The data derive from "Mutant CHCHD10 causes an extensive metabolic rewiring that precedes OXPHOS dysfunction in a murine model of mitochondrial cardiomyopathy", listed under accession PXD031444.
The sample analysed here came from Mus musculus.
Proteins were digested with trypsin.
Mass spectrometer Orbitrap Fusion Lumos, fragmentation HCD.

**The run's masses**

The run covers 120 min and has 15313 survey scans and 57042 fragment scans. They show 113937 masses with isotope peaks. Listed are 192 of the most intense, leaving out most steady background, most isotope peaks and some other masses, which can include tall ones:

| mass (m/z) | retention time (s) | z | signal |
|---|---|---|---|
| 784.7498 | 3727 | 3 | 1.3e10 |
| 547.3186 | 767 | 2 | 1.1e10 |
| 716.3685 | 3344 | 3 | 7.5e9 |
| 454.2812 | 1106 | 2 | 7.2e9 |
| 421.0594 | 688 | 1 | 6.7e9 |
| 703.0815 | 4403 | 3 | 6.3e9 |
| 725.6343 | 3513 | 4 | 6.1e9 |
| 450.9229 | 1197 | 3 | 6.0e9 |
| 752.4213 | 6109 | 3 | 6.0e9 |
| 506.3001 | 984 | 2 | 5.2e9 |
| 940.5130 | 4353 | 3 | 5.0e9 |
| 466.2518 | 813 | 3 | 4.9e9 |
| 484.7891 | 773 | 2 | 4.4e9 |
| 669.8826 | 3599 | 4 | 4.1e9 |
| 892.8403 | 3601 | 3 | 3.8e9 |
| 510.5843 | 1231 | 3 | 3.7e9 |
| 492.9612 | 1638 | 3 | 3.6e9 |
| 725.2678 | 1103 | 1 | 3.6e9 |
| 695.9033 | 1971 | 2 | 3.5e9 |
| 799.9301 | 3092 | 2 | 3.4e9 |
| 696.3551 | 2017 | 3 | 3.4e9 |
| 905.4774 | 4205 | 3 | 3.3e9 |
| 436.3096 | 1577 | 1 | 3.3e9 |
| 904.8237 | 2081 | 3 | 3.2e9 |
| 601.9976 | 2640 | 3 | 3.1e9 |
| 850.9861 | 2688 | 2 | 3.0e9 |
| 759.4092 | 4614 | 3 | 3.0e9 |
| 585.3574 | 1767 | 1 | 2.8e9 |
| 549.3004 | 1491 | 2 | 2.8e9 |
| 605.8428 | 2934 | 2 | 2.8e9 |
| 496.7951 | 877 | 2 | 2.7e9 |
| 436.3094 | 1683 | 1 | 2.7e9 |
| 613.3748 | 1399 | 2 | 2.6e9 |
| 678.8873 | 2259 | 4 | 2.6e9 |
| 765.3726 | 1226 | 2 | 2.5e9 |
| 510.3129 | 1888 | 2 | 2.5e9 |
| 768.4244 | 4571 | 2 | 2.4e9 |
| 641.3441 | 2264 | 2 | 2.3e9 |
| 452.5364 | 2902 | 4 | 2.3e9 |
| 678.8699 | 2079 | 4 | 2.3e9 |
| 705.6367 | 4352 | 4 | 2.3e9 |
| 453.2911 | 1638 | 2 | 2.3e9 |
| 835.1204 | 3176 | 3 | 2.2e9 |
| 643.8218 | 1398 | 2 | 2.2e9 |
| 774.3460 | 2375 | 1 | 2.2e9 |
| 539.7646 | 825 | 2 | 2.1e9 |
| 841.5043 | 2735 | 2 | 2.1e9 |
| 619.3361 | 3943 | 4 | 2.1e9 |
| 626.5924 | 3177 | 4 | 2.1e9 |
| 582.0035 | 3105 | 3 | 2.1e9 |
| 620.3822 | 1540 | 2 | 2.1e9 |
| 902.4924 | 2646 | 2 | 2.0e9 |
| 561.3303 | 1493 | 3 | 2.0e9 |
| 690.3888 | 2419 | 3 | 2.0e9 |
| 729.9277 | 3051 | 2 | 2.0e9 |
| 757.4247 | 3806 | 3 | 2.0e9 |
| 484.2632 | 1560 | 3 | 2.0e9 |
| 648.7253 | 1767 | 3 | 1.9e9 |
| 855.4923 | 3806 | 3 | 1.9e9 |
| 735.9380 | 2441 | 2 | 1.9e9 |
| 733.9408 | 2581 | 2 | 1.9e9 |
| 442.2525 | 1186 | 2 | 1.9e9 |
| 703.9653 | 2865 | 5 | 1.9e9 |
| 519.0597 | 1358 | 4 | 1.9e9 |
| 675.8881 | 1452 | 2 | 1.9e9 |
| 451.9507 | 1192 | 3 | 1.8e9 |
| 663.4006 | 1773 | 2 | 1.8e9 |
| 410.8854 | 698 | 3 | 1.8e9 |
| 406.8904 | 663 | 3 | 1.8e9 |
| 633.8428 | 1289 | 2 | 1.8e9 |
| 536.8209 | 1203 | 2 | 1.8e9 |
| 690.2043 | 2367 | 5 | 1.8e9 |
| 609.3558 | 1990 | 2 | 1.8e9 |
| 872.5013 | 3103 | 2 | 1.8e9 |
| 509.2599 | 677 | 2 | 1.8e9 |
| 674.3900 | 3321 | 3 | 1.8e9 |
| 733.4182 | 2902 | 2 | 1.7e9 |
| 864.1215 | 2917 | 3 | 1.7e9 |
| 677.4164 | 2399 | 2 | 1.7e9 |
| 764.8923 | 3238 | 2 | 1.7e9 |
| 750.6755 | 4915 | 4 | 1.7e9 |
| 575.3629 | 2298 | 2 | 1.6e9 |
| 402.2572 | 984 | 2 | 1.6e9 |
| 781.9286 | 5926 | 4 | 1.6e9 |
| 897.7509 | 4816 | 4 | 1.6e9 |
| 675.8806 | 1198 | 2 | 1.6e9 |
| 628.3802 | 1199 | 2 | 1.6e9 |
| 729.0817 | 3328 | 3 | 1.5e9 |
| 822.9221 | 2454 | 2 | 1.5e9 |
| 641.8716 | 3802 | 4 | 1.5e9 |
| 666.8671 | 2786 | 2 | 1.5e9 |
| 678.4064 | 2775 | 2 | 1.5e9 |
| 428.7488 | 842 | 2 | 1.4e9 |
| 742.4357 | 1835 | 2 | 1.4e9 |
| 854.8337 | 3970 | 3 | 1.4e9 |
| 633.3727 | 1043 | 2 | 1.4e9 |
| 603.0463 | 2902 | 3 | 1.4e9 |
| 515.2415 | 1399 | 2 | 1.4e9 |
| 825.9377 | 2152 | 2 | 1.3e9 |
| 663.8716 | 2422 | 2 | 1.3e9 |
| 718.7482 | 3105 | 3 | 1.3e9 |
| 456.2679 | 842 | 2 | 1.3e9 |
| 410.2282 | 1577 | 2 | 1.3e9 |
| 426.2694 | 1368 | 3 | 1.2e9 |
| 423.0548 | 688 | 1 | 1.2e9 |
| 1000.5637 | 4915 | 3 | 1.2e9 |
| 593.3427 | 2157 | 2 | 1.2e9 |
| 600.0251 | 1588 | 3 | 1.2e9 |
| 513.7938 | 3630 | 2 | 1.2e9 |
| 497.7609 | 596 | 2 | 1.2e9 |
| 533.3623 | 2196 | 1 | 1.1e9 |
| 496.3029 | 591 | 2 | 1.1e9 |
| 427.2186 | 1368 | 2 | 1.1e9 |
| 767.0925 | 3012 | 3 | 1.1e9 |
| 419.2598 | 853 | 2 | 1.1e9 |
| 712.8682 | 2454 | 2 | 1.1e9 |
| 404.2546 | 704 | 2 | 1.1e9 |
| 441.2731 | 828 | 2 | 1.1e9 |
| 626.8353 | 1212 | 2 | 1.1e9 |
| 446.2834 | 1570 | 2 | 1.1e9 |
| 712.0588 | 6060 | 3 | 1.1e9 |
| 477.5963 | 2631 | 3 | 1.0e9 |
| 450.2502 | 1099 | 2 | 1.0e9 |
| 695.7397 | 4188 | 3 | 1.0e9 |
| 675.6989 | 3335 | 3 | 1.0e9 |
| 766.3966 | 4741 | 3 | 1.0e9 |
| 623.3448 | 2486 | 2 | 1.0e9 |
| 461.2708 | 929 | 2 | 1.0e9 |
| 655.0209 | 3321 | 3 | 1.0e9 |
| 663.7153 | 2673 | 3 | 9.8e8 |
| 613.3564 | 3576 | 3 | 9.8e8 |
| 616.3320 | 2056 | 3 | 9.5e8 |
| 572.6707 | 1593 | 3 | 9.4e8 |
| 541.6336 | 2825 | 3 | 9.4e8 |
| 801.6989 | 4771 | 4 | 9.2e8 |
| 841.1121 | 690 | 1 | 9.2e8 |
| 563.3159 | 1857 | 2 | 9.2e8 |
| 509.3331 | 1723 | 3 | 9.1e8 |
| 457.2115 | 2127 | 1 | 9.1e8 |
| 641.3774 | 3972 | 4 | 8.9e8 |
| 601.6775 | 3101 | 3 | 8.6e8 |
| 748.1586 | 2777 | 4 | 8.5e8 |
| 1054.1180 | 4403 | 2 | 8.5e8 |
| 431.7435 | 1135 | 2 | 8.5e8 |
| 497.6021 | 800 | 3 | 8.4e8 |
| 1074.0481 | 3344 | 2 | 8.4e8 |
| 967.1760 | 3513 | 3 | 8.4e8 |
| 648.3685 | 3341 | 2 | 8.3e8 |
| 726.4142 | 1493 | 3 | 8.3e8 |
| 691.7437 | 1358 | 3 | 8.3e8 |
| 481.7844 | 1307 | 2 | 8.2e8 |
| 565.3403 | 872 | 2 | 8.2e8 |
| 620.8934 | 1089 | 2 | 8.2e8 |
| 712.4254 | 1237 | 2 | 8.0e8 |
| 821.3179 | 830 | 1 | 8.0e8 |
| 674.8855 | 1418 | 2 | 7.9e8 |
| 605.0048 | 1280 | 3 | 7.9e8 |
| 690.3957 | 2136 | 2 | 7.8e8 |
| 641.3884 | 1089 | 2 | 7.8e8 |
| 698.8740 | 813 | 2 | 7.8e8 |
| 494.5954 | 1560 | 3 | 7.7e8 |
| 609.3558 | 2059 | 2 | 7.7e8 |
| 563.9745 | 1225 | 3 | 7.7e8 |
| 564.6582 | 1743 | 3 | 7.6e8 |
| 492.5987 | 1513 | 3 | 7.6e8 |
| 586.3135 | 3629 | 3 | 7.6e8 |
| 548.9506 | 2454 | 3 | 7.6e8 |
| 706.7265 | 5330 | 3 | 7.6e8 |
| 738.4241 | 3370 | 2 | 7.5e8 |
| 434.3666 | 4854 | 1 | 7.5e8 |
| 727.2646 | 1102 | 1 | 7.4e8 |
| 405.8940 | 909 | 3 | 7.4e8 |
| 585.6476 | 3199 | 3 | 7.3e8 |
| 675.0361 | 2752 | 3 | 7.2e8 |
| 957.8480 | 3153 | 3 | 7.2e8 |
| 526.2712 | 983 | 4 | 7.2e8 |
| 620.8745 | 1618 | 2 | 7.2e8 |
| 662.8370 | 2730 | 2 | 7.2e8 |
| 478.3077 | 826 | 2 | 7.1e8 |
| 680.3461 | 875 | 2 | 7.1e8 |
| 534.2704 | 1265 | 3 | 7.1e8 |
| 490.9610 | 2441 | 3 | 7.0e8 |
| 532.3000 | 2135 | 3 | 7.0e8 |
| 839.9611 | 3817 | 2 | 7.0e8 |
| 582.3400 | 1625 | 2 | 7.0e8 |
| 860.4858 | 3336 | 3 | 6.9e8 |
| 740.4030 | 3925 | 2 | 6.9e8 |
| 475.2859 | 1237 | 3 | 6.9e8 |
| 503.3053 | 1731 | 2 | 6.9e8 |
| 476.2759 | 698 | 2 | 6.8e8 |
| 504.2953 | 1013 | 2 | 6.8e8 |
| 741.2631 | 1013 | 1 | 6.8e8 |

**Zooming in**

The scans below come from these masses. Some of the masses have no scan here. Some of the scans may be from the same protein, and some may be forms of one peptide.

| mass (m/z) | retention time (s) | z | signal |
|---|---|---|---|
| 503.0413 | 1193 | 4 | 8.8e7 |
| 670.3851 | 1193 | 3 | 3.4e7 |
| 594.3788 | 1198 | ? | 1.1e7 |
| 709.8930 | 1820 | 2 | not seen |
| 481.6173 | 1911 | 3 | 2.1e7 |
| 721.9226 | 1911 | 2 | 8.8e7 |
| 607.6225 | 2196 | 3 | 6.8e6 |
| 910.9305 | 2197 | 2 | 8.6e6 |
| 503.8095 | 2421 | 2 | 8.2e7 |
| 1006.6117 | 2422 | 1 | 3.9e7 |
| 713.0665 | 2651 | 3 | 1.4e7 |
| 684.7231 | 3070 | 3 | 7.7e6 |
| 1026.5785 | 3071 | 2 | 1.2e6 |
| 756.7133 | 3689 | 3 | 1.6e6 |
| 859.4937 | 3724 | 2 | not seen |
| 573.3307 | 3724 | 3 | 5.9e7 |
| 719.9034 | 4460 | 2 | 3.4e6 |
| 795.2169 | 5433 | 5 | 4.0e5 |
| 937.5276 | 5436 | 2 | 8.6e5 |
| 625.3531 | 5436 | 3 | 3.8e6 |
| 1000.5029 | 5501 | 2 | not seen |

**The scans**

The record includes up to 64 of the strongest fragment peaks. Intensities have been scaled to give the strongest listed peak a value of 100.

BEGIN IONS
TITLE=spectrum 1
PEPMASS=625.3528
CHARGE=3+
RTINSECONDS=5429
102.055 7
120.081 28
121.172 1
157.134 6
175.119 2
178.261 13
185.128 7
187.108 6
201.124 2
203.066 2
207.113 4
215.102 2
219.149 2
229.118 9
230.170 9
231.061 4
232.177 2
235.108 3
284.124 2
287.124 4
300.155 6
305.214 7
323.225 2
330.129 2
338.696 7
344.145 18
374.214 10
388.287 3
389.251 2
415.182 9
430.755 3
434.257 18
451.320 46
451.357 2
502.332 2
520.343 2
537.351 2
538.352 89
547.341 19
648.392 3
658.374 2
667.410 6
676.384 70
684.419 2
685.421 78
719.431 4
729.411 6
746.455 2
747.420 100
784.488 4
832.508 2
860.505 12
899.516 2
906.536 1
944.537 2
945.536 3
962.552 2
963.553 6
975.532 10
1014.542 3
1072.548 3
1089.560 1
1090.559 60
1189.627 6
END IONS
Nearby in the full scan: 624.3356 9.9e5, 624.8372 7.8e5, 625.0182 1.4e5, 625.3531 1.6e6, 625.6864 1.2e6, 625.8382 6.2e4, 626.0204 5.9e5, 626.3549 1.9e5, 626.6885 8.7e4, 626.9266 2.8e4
Potential peptides:
  (tmtpro)-ELEALDDVFSK(tmtpro)	almost certain, 99%
Labelled peaks: y1+ 451.320; y2+ 538.352; y3+ 685.421; y4+ 784.488; y5+ 899.516; y6+ 1014.542; b1+ 434.257; b2+ 547.341; b3+ 676.384; b4+ 747.420; b5+ 860.505; b6+ 975.532; b7+ 1090.559; b8+ 1189.627; y2-H2O+ 520.343; y3-H2O+ 667.410; b3-H2O+ 658.374; b4-H2O+ 729.411; b7-H2O+ 1072.548; a3+ 648.392; a4+ 719.431; a5+ 832.508; internal AL-CO 157.134; internal AL 185.128; internal DV-CO 187.108; internal LD-CO 201.124; internal DD-CO 203.066; internal FS-CO 207.113; internal DV 215.102; internal LD 229.118; internal DD 231.061; internal FS 235.108; internal ALD 300.155; internal DDV 330.129; internal LDD 344.145; internal ALDD 415.182; Imm-E 102.055; Imm-F 120.081; tag ion 305.214

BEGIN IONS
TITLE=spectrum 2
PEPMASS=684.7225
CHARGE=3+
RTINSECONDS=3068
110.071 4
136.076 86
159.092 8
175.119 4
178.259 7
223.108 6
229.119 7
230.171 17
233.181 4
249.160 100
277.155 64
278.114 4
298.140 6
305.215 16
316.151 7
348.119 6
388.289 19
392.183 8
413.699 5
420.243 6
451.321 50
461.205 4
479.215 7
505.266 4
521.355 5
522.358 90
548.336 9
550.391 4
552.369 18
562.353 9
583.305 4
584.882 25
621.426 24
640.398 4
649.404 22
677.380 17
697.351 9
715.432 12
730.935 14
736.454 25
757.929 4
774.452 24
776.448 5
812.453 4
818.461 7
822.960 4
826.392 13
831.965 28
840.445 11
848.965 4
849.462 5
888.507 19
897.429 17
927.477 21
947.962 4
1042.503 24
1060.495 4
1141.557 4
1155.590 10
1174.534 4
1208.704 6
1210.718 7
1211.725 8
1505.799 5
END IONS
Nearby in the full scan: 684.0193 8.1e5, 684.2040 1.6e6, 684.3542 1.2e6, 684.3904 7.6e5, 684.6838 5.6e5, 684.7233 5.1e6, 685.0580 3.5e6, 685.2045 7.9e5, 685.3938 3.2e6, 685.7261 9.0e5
Potential peptides:
  LYIDSYEK(tmtpro)DVAK(tmtpro)	almost certain, 99%
Labelled peaks: y1+ 451.321; y2+ 522.358; y3+ 621.426; y4+ 736.454; y5++ 584.882; y6++ 649.404; y7++ 730.935; y8++ 774.452; y9++ 831.965; y10++ 888.507; b2+ 277.155; b4+ 505.266; y6-H2O++ 640.398; y9-H2O++ 822.960; a2+ 249.160; internal ID 229.119; internal IDS-H2O 298.140; internal IDS 316.151; internal YID 392.183; internal YIDS 479.215; internal K(tmtpro)D 548.336; internal EK(tmtpro) 562.353; internal EK(tmtpro)D 677.380; internal EK(tmtpro)DV 776.448; internal SYEK(tmtpro) 812.453; internal YEK(tmtpro)D 840.445; Imm-Y 136.076; tag ion 305.215

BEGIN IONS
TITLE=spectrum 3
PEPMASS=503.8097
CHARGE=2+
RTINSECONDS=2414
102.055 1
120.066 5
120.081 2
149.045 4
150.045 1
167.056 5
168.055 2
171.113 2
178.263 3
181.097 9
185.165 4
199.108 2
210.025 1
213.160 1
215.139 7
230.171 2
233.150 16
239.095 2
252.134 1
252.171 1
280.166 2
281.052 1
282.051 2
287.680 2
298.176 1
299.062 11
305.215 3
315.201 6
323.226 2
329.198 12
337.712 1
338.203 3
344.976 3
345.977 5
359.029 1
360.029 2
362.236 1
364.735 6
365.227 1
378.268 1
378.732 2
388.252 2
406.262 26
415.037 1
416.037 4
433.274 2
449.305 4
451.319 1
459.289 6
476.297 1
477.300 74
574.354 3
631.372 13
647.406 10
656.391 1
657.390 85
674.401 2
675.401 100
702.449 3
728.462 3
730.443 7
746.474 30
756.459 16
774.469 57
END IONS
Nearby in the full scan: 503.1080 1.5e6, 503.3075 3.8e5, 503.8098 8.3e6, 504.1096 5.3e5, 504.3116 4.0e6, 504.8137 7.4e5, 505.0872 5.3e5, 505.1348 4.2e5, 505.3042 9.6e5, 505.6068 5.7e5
Potential peptides:
  (tmtpro)-TAPTVIT	almost certain, 99%
Labelled peaks: y1+ 120.066; y2+ 233.150; b1+ 406.262; b2+ 477.300; b3+ 574.354; b4+ 675.401; b5+ 774.469; y1-H2O+ 102.055; y2-H2O+ 215.139; b2-H2O+ 459.289; b4-H2O+ 657.390; b5-H2O+ 756.459; a1+ 378.268; a2+ 449.305; a4+ 647.406; a5+ 746.474; internal PT-CO 171.113; internal PT-H2O 181.097; internal VI-CO 185.165; internal PT 199.108; internal VI 213.160; internal PTV-H2O 280.166; internal PTV 298.176; tag ion 305.215

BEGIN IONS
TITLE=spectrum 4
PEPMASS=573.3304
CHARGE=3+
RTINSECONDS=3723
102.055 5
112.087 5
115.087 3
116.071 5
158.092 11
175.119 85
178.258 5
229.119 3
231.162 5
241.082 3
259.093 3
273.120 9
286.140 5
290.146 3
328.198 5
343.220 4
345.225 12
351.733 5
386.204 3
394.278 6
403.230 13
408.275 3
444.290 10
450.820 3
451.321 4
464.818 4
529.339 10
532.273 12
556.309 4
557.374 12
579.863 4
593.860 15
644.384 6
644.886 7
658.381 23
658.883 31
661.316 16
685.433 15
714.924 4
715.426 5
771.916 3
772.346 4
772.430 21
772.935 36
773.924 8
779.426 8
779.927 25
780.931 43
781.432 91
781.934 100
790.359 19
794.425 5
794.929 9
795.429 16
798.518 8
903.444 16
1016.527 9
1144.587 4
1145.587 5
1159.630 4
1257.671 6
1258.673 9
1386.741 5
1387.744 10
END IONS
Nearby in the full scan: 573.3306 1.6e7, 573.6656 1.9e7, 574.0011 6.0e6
Potential peptides:
  (tmtpro)-RIQLLEEELDR	almost certain, 99%
Labelled peaks: y1+ 175.119; y2+ 290.146; y3+ 403.230; y4+ 532.273; y5+ 661.316; y6+ 790.359; y7+ 903.444; y8+ 1016.527; y9+ 1144.587; y10+ 1257.671; b1++ 231.162; b3++ 351.733; b4++ 408.275; b5++ 464.818; b6++ 529.339; b7++ 593.860; b8++ 658.381; b9++ 714.924; b10++ 772.430; y1-NH3+ 158.092; y2-NH3+ 273.120; y3-NH3+ 386.204; y6-H2O+ 772.346; b2-NH3+ 557.374; b3-NH3+ 685.433; b3-NH3++ 343.220; b4-NH3+ 798.518; internal LD 229.119; internal EE-H2O 241.082; internal EE 259.093; Imm-E 102.055; Imm-R-NH3 112.087; b8++ isotope 658.883; b9++ isotope 715.426; b10++ isotope 772.935; y9+ isotope 1145.587; y10+ isotope 1258.673

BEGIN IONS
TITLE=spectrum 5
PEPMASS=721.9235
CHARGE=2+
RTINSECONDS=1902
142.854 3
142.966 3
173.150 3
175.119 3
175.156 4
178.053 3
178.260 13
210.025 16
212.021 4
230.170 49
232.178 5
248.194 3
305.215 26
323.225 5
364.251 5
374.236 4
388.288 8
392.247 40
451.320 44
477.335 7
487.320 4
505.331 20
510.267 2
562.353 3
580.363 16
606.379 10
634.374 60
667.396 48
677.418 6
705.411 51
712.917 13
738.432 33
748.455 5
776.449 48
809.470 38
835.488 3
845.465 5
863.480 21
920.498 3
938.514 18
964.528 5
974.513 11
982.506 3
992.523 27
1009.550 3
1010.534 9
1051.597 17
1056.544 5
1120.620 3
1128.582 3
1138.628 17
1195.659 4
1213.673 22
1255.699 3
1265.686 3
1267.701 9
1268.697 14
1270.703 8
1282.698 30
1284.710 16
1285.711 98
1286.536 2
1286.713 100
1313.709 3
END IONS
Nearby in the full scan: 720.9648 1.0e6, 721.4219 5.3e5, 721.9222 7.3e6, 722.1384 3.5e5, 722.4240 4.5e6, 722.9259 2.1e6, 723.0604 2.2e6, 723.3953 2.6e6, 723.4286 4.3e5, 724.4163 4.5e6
Potential peptides:
  (tmtpro)-SLEAASEK(tmtpro)	almost certain, 99%
Labelled peaks: y1+ 451.320; y2+ 580.363; y3+ 667.396; y4+ 738.432; y5+ 809.470; y6+ 938.514; y7+ 1051.597; b1+ 392.247; b2+ 505.331; b3+ 634.374; b4+ 705.411; b5+ 776.449; b6+ 863.480; b7+ 992.523; y2-H2O+ 562.353; y6-H2O+ 920.498; b2-H2O+ 487.320; b6-H2O+ 845.465; b7-H2O+ 974.513; a1+ 364.251; a2+ 477.335; a3+ 606.379; a4+ 677.418; a5+ 748.455; a6+ 835.488; a7+ 964.528; precursor-H2O++ 712.917; tag ion 305.215

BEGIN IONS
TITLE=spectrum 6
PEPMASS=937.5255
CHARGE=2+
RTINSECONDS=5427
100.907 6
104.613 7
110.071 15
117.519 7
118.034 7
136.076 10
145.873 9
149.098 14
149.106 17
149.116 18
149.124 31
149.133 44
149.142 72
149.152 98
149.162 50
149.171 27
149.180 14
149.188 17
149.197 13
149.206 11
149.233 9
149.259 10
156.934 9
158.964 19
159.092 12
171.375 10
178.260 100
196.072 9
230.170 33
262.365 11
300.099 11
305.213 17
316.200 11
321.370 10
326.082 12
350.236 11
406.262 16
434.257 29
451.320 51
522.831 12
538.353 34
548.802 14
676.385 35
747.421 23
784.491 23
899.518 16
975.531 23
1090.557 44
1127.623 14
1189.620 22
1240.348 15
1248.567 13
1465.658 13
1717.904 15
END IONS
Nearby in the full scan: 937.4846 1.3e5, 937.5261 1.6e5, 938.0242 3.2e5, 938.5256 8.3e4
Same neutral mass as scan 1, at another charge and at about the same time. Shared peaks include scan 1's b4+, b6+, b7+, b8+, y1+, y2+, y4+ and y5+.
Potential peptides:
  (tmtpro)-ELEALDDVFSK(tmtpro)	almost certain, 99%
Labelled peaks: y1+ 451.320; y2+ 538.353; y4+ 784.491; y5+ 899.518; y7+ 1127.623; b1+ 434.257; b3+ 676.385; b4+ 747.421; b6+ 975.531; b7+ 1090.557; b8+ 1189.620; a1+ 406.262; tag ion 305.213

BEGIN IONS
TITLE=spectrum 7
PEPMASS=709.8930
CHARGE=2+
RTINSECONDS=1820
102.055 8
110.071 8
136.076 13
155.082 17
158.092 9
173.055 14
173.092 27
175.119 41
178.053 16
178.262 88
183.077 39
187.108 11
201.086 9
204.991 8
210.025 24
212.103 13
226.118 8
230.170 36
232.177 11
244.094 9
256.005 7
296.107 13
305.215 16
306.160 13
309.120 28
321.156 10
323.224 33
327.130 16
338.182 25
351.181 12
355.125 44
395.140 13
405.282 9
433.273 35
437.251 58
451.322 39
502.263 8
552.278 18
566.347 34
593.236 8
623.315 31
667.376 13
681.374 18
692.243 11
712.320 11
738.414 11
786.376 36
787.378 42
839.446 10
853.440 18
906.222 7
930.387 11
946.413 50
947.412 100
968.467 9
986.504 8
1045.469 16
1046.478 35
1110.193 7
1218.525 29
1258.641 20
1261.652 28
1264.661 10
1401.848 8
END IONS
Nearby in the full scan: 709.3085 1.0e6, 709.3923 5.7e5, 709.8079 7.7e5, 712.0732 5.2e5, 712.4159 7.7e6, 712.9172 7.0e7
Potential peptides:
  (tmtpro)-QFSAN(deam)DK(tmtpro)	highly likely, 85%
Labelled peaks: y1+ 451.322; y2+ 566.347; y3+ 681.374; y5+ 839.446; y6+ 986.504; b1+ 433.273; b3+ 667.376; b4+ 738.414; b5+ 853.440; b6+ 968.467; a1+ 405.282; tag ion 305.215

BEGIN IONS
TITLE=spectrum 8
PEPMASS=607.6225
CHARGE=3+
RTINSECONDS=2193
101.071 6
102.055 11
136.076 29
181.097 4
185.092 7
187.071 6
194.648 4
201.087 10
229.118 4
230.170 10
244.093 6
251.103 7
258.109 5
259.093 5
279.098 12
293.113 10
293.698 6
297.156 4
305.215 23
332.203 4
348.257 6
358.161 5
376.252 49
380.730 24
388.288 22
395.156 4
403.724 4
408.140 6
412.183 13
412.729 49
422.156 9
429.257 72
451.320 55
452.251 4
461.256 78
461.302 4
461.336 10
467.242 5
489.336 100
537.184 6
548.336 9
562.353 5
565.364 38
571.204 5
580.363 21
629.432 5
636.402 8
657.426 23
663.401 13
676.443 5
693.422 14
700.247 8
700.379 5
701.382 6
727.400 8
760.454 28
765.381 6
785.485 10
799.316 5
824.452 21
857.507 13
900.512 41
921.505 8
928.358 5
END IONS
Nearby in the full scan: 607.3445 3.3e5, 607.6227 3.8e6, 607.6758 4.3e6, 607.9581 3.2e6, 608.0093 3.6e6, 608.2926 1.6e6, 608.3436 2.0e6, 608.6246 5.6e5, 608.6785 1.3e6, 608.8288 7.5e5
Potential peptides:
  YDYEEVEAEGANK(tmtpro)	almost certain, 99%
Labelled peaks: y1+ 451.320; y2+ 565.364; y3+ 636.402; y4+ 693.422; b2+ 279.098; b4+ 571.204; b5+ 700.247; b6+ 799.316; b7+ 928.358; y2-NH3+ 548.336; a2+ 251.103; Imm-E 102.055; Imm-Y 136.076; tag ion 305.215

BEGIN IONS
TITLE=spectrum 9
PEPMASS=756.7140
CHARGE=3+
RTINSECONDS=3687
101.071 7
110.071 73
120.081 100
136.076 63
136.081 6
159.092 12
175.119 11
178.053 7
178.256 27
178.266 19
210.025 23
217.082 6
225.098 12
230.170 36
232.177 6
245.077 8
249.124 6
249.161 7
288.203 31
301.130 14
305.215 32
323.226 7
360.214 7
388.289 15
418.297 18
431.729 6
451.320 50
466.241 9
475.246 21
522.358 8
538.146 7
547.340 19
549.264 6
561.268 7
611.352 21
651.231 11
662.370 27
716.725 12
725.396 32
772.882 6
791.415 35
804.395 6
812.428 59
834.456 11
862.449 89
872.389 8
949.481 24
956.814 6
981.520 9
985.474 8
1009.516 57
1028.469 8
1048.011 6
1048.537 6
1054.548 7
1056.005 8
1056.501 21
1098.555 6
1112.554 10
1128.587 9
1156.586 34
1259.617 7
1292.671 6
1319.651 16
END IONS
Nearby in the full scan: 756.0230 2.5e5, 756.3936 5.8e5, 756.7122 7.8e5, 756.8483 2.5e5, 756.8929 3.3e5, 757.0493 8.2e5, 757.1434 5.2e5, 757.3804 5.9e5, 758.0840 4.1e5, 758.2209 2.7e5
Potential peptides:
  (tmtpro)-LEDEAFFYHSNC(cam)K(tmtpro)	almost certain, 99%
Labelled peaks: y1+ 451.320; y2+ 611.352; y3+ 725.396; y4+ 812.428; y5+ 949.481; y5++ 475.246; y6+ 1112.554; y7+ 1259.617; b1+ 418.297; b2+ 547.340; b3+ 662.370; b4+ 791.415; b5+ 862.449; b6+ 1009.516; b7+ 1156.586; b8+ 1319.651; y5-H2O++ 466.241; a5+ 834.456; a6+ 981.520; a7+ 1128.587; internal ED-CO 217.082; internal HS 225.098; internal ED 245.077; internal YH 301.130; Imm-H 110.071; Imm-F 120.081; Imm-Y 136.076; tag ion 305.215

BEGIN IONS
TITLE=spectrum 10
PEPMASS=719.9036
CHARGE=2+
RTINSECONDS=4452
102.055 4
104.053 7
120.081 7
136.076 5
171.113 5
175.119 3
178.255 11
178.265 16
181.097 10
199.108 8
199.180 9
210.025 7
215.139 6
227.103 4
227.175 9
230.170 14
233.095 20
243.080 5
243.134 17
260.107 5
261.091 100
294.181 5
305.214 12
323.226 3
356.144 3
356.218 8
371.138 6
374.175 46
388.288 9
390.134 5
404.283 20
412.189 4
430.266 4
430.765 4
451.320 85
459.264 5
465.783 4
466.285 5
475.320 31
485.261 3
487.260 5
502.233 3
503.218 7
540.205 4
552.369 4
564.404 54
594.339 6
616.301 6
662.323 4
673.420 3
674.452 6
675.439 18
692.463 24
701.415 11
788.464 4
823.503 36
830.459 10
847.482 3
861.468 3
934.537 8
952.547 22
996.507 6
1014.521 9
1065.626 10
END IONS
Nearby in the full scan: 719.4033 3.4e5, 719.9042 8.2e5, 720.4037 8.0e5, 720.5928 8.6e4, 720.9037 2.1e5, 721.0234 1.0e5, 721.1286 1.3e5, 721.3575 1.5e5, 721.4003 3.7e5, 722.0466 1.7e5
Potential peptides:
  MEILEMQLK(tmtpro)	almost certain, 99%
Labelled peaks: y1+ 451.320; y2+ 564.404; y3+ 692.463; y4+ 823.503; y5+ 952.547; y6+ 1065.626; b2+ 261.091; b3+ 374.175; b4+ 487.260; b5+ 616.301; y3-H2O+ 674.452; y3-NH3+ 675.439; y5-H2O+ 934.537; b2-H2O+ 243.080; a2+ 233.095; a4+ 459.264; internal IL-CO 199.180; internal EI-CO 215.139; internal IL 227.175; internal EI 243.134; internal MQ 260.107; internal EIL 356.218; internal EILE 485.261; internal LEMQ 502.233; Imm-E 102.055; Imm-M 104.053; tag ion 305.214

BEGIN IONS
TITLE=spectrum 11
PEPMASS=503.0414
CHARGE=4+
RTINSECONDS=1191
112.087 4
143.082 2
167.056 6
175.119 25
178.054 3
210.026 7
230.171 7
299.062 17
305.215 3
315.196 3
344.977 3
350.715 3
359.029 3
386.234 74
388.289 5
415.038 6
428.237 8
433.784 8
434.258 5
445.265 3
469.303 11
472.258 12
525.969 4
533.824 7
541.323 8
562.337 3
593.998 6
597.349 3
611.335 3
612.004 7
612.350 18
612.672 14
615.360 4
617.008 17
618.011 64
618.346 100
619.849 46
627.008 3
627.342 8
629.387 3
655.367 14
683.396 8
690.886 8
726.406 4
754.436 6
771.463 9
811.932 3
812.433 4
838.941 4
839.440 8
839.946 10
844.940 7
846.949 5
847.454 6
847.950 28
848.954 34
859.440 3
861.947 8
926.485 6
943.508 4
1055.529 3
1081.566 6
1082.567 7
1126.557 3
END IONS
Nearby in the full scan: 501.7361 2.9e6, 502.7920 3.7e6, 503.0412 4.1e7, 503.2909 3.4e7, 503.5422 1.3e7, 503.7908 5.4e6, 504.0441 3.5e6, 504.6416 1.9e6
Potential peptides:
  (tmtpro)-EK(tmtpro)AEGDAAALNRR	almost certain, 99%
Labelled peaks: y1+ 175.119; y3+ 445.265; y5+ 629.387; y5++ 315.196; y6++ 350.715; y7+ 771.463; y7++ 386.234; y9+ 943.508; y9++ 472.258; y12+++ 525.969; b1+ 434.258; b2++ 433.784; b3++ 469.303; b4++ 533.824; b5++ 562.337; b6++ 619.849; b7++ 655.367; b8++ 690.886; b9++ 726.406; b12+++ 612.350; y3-NH3+ 428.237; y4-NH3+ 541.323; y6-NH3+ 683.396; y7-NH3+ 754.436; y9-NH3+ 926.485; y10-NH3+ 1055.529; y11-NH3+ 1126.557; b6-NH3++ 611.335; internal AA 143.082; Imm-R-NH3 112.087; tag ion 305.215

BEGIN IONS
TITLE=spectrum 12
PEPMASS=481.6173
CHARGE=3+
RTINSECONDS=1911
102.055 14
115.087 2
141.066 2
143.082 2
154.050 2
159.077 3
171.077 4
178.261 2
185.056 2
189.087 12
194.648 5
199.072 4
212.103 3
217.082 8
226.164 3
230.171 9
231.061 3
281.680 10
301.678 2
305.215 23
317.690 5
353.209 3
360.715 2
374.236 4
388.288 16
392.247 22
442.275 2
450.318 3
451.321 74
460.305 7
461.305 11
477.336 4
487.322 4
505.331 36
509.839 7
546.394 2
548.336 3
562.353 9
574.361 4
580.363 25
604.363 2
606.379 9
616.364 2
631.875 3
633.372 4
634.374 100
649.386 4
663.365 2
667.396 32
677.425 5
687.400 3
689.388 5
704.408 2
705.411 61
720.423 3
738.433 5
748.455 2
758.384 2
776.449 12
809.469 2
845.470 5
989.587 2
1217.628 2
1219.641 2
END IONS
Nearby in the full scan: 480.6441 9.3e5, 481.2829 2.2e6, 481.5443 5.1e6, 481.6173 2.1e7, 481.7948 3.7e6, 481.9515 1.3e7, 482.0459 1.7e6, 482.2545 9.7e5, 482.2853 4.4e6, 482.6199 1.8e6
The same neutral mass as scan 5, in a different charge state and at about the same time. Shared peaks include scan 5's b3+, b4+, b5+, y1+, y2+, y3+, y4+ and y5+.
Potential peptides:
  (tmtpro)-SLEAASEK(tmtpro)	almost certain, 99%
Labelled peaks: y1+ 451.321; y1++ 226.164; y2+ 580.363; y3+ 667.396; y4+ 738.433; y5+ 809.469; b1+ 392.247; b2+ 505.331; b3+ 634.374; b4+ 705.411; b5+ 776.449; y2-H2O+ 562.353; y2-H2O++ 281.680; y3-H2O+ 649.386; y4-H2O+ 720.423; y4-H2O++ 360.715; b2-H2O+ 487.322; b3-H2O+ 616.364; b4-H2O+ 687.400; b6-H2O+ 845.470; a2+ 477.336; a3+ 606.379; a5+ 748.455; internal AA-CO 115.087; internal AS-H2O 141.066; internal AA 143.082; internal AS 159.077; internal SE-CO 189.087; internal SE-H2O 199.072; internal SE 217.082; Imm-E 102.055; tag ion 305.215

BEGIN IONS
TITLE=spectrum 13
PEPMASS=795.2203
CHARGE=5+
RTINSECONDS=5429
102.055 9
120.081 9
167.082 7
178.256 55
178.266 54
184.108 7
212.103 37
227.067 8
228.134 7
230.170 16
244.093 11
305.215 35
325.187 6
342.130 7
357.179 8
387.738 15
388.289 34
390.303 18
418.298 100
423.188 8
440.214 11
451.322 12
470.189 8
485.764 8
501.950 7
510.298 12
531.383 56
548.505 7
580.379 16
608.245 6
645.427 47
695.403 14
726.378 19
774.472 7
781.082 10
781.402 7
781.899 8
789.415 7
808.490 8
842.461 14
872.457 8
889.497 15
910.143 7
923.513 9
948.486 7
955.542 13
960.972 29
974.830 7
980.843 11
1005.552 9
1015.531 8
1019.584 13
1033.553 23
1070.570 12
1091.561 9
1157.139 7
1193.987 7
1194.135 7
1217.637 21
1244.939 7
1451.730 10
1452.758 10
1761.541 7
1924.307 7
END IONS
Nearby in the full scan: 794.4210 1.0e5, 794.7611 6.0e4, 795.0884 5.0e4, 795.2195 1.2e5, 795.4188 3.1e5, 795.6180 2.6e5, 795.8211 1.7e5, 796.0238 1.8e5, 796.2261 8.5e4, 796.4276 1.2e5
Potential peptides:
  (tmtpro)-ILNEDGSPNLDFK(tmtpro)PEDQPHFDIK(tmtpro)DEF	almost certain, 99%
Labelled peaks: y4+ 842.461; y5+ 955.542; y6+ 1070.570; y7+ 1217.637; y9++ 726.378; y13++ 960.972; y17+++ 910.143; b1+ 418.298; b2+ 531.383; b3+ 645.427; b4+ 774.472; b5+ 889.497; b7+ 1033.553; y10-H2O++ 781.402; y10-NH3++ 781.899; b7-H2O+ 1015.531; a1+ 390.303; a7+ 1005.552; internal PN-CO 184.108; internal PN 212.103; internal LN 228.134; internal NE 244.093; internal PNL 325.187; internal PED 342.130; internal LNE 357.179; internal PNLD 440.214; internal PEDQ 470.189; internal FK(tmtpro) 580.379; internal DFK(tmtpro) 695.403; internal LDFK(tmtpro) 808.490; internal PNLDFK(tmtpro) 1019.584; Imm-E 102.055; Imm-F 120.081; tag ion 305.215

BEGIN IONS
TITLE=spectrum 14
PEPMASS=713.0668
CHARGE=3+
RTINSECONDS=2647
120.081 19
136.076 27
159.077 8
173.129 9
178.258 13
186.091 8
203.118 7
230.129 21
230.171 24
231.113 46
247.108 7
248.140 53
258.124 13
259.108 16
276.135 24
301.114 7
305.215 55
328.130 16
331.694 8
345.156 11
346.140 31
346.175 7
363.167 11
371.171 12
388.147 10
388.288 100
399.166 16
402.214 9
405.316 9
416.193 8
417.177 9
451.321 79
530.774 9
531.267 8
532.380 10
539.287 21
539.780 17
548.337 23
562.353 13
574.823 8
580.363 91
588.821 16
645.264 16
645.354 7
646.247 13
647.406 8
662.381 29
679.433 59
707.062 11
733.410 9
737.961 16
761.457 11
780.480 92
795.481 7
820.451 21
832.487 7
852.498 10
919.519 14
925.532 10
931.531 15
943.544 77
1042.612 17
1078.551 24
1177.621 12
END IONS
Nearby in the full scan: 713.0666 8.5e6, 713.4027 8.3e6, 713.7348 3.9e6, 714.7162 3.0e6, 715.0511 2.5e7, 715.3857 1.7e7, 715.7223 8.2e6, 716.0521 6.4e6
Potential peptides:
  QFSANDK(tmtpro)VYTVEK(tmtpro)	almost certain, 99%
Labelled peaks: y1+ 451.321; y2+ 580.363; y3+ 679.433; y4+ 780.480; y5+ 943.544; y6+ 1042.612; y7++ 737.961; y8++ 795.481; y9++ 852.498; y11++ 931.531; b2+ 276.135; b3+ 363.167; y2-H2O+ 562.353; y5-H2O+ 925.532; b2-H2O+ 258.124; b2-NH3+ 259.108; b3-H2O+ 345.156; b3-NH3+ 346.140; b4-H2O+ 416.193; b4-NH3+ 417.177; b6-H2O+ 645.264; b6-NH3+ 646.247; b7-NH3+ 1078.551; b7-H2O++ 539.287; b7-NH3++ 539.780; b8-NH3+ 1177.621; b8-H2O++ 588.821; a2+ 248.140; precursor-H2O+++ 707.062; internal SA 159.077; internal AND 301.114; internal SAND 388.147; internal K(tmtpro)V 532.380; internal DK(tmtpro) 548.337; internal DK(tmtpro)V 647.406; internal NDK(tmtpro) 662.381; Imm-F 120.081; Imm-Y 136.076; tag ion 305.215

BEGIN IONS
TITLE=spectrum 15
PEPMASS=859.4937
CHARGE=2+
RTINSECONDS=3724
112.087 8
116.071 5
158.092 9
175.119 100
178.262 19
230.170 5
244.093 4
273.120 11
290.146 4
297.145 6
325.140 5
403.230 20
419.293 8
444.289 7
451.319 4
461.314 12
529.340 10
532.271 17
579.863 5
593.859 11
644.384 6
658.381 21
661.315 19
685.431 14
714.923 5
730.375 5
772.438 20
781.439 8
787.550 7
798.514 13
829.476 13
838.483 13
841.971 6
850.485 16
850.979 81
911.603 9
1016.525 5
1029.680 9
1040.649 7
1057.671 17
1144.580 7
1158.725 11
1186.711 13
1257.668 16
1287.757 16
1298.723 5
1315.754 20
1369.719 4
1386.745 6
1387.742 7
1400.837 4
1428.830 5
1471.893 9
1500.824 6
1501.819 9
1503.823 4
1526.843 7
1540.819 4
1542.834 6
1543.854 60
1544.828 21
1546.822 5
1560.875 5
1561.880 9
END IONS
Same neutral mass as scan 4, in a different charge state and at about the same time. Shared peaks include scan 4's y1+, y2+, y3+, y4+, y5+, y8+, y9+ and y10+.
Potential peptides:
  (tmtpro)-RIQLLEEELDR	almost certain, 99%
Labelled peaks: y1+ 175.119; y2+ 290.146; y3+ 403.230; y4+ 532.271; y5+ 661.315; y8+ 1016.525; y9+ 1144.580; y10+ 1257.668; b1+ 461.314; b6+ 1057.671; b6++ 529.340; b7+ 1186.711; b7++ 593.859; b8+ 1315.754; b8++ 658.381; b9+ 1428.830; b9++ 714.923; b10+ 1543.854; b10++ 772.438; y1-NH3+ 158.092; y2-NH3+ 273.120; b3-NH3+ 685.431; b4-NH3+ 798.514; b5-NH3+ 911.603; b6-NH3+ 1040.649; b8-NH3+ 1298.723; b10-NH3+ 1526.843; a6+ 1029.680; a8+ 1287.757; a9+ 1400.837; precursor-H2O++ 850.485; precursor-NH3++ 850.979; Imm-R-NH3 112.087

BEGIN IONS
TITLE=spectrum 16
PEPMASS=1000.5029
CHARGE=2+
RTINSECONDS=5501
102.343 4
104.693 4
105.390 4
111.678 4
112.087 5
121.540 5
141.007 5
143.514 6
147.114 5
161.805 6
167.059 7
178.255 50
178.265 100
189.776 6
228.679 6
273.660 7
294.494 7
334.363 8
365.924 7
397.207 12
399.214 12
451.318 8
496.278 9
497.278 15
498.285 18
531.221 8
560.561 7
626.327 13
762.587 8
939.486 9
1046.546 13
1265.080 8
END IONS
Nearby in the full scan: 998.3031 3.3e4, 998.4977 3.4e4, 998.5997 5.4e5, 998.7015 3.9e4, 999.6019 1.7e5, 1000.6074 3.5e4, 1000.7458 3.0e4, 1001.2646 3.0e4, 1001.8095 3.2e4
Potential peptides: unidentified

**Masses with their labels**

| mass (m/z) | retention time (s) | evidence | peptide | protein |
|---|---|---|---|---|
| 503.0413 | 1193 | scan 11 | (tmtpro)-EK(tmtpro)AEGDAAALNRR | Tpm4 |
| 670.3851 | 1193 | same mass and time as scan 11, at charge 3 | (tmtpro)-EK(tmtpro)AEGDAAALNRR | Tpm4 |
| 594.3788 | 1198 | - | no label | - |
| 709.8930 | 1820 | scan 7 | (tmtpro)-QFSAN(deam)DK(tmtpro) | Pgm1 |
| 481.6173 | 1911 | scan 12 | (tmtpro)-SLEAASEK(tmtpro) | Tpm4 |
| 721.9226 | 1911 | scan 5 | (tmtpro)-SLEAASEK(tmtpro) | Tpm4 |
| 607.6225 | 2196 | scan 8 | YDYEEVEAEGANK(tmtpro) | Pgm1 |
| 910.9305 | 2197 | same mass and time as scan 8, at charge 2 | YDYEEVEAEGANK(tmtpro) | Pgm1 |
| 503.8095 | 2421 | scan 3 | (tmtpro)-TAPTVIT | Pgm1 |
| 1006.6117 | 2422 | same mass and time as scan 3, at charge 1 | (tmtpro)-TAPTVIT | Pgm1 |
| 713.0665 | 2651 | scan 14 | QFSANDK(tmtpro)VYTVEK(tmtpro) | Pgm1 |
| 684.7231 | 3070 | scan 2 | LYIDSYEK(tmtpro)DVAK(tmtpro) | Pgm1 |
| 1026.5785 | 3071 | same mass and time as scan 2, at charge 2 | LYIDSYEK(tmtpro)DVAK(tmtpro) | Pgm1 |
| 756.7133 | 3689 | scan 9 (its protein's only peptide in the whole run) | (tmtpro)-LEDEAFFYHSNC(cam)K(tmtpro) | Thyn1 (rests on one peptide) |
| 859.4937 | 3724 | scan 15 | (tmtpro)-RIQLLEEELDR | Tpm4 |
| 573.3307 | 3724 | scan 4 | (tmtpro)-RIQLLEEELDR | Tpm4 |
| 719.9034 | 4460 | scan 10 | MEILEMQLK(tmtpro) | Tpm4 |
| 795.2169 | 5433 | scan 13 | (tmtpro)-ILNEDGSPNLDFK(tmtpro)PEDQPHFDIK(tmtpro)DEF | Nenf |
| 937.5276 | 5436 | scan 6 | (tmtpro)-ELEALDDVFSK(tmtpro) | Nenf |
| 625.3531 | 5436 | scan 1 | (tmtpro)-ELEALDDVFSK(tmtpro) | Nenf |
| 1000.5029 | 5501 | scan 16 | no label | - |

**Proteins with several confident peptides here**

- Scans 1, 6 and 13: 2 peptides of Neudesin (Nenf, Q9CQ45). These scans cover residues 120-130 and 146-171 of its 171 residues.
- Scans 2, 3, 7, 8 and 14: 5 peptides of Phosphoglucomutase-1 (Pgm1, Q9D0F9). These scans cover residues 428-440, 458-470, 516-527 and 556-562 of its 562 residues.
- Scans 4, 5, 10, 11, 12 and 15: 4 peptides of Tropomyosin alpha-4 chain (Tpm4, Q6IRU2). These scans cover residues 43-65, 105-113 and 170-177 of its 248 residues.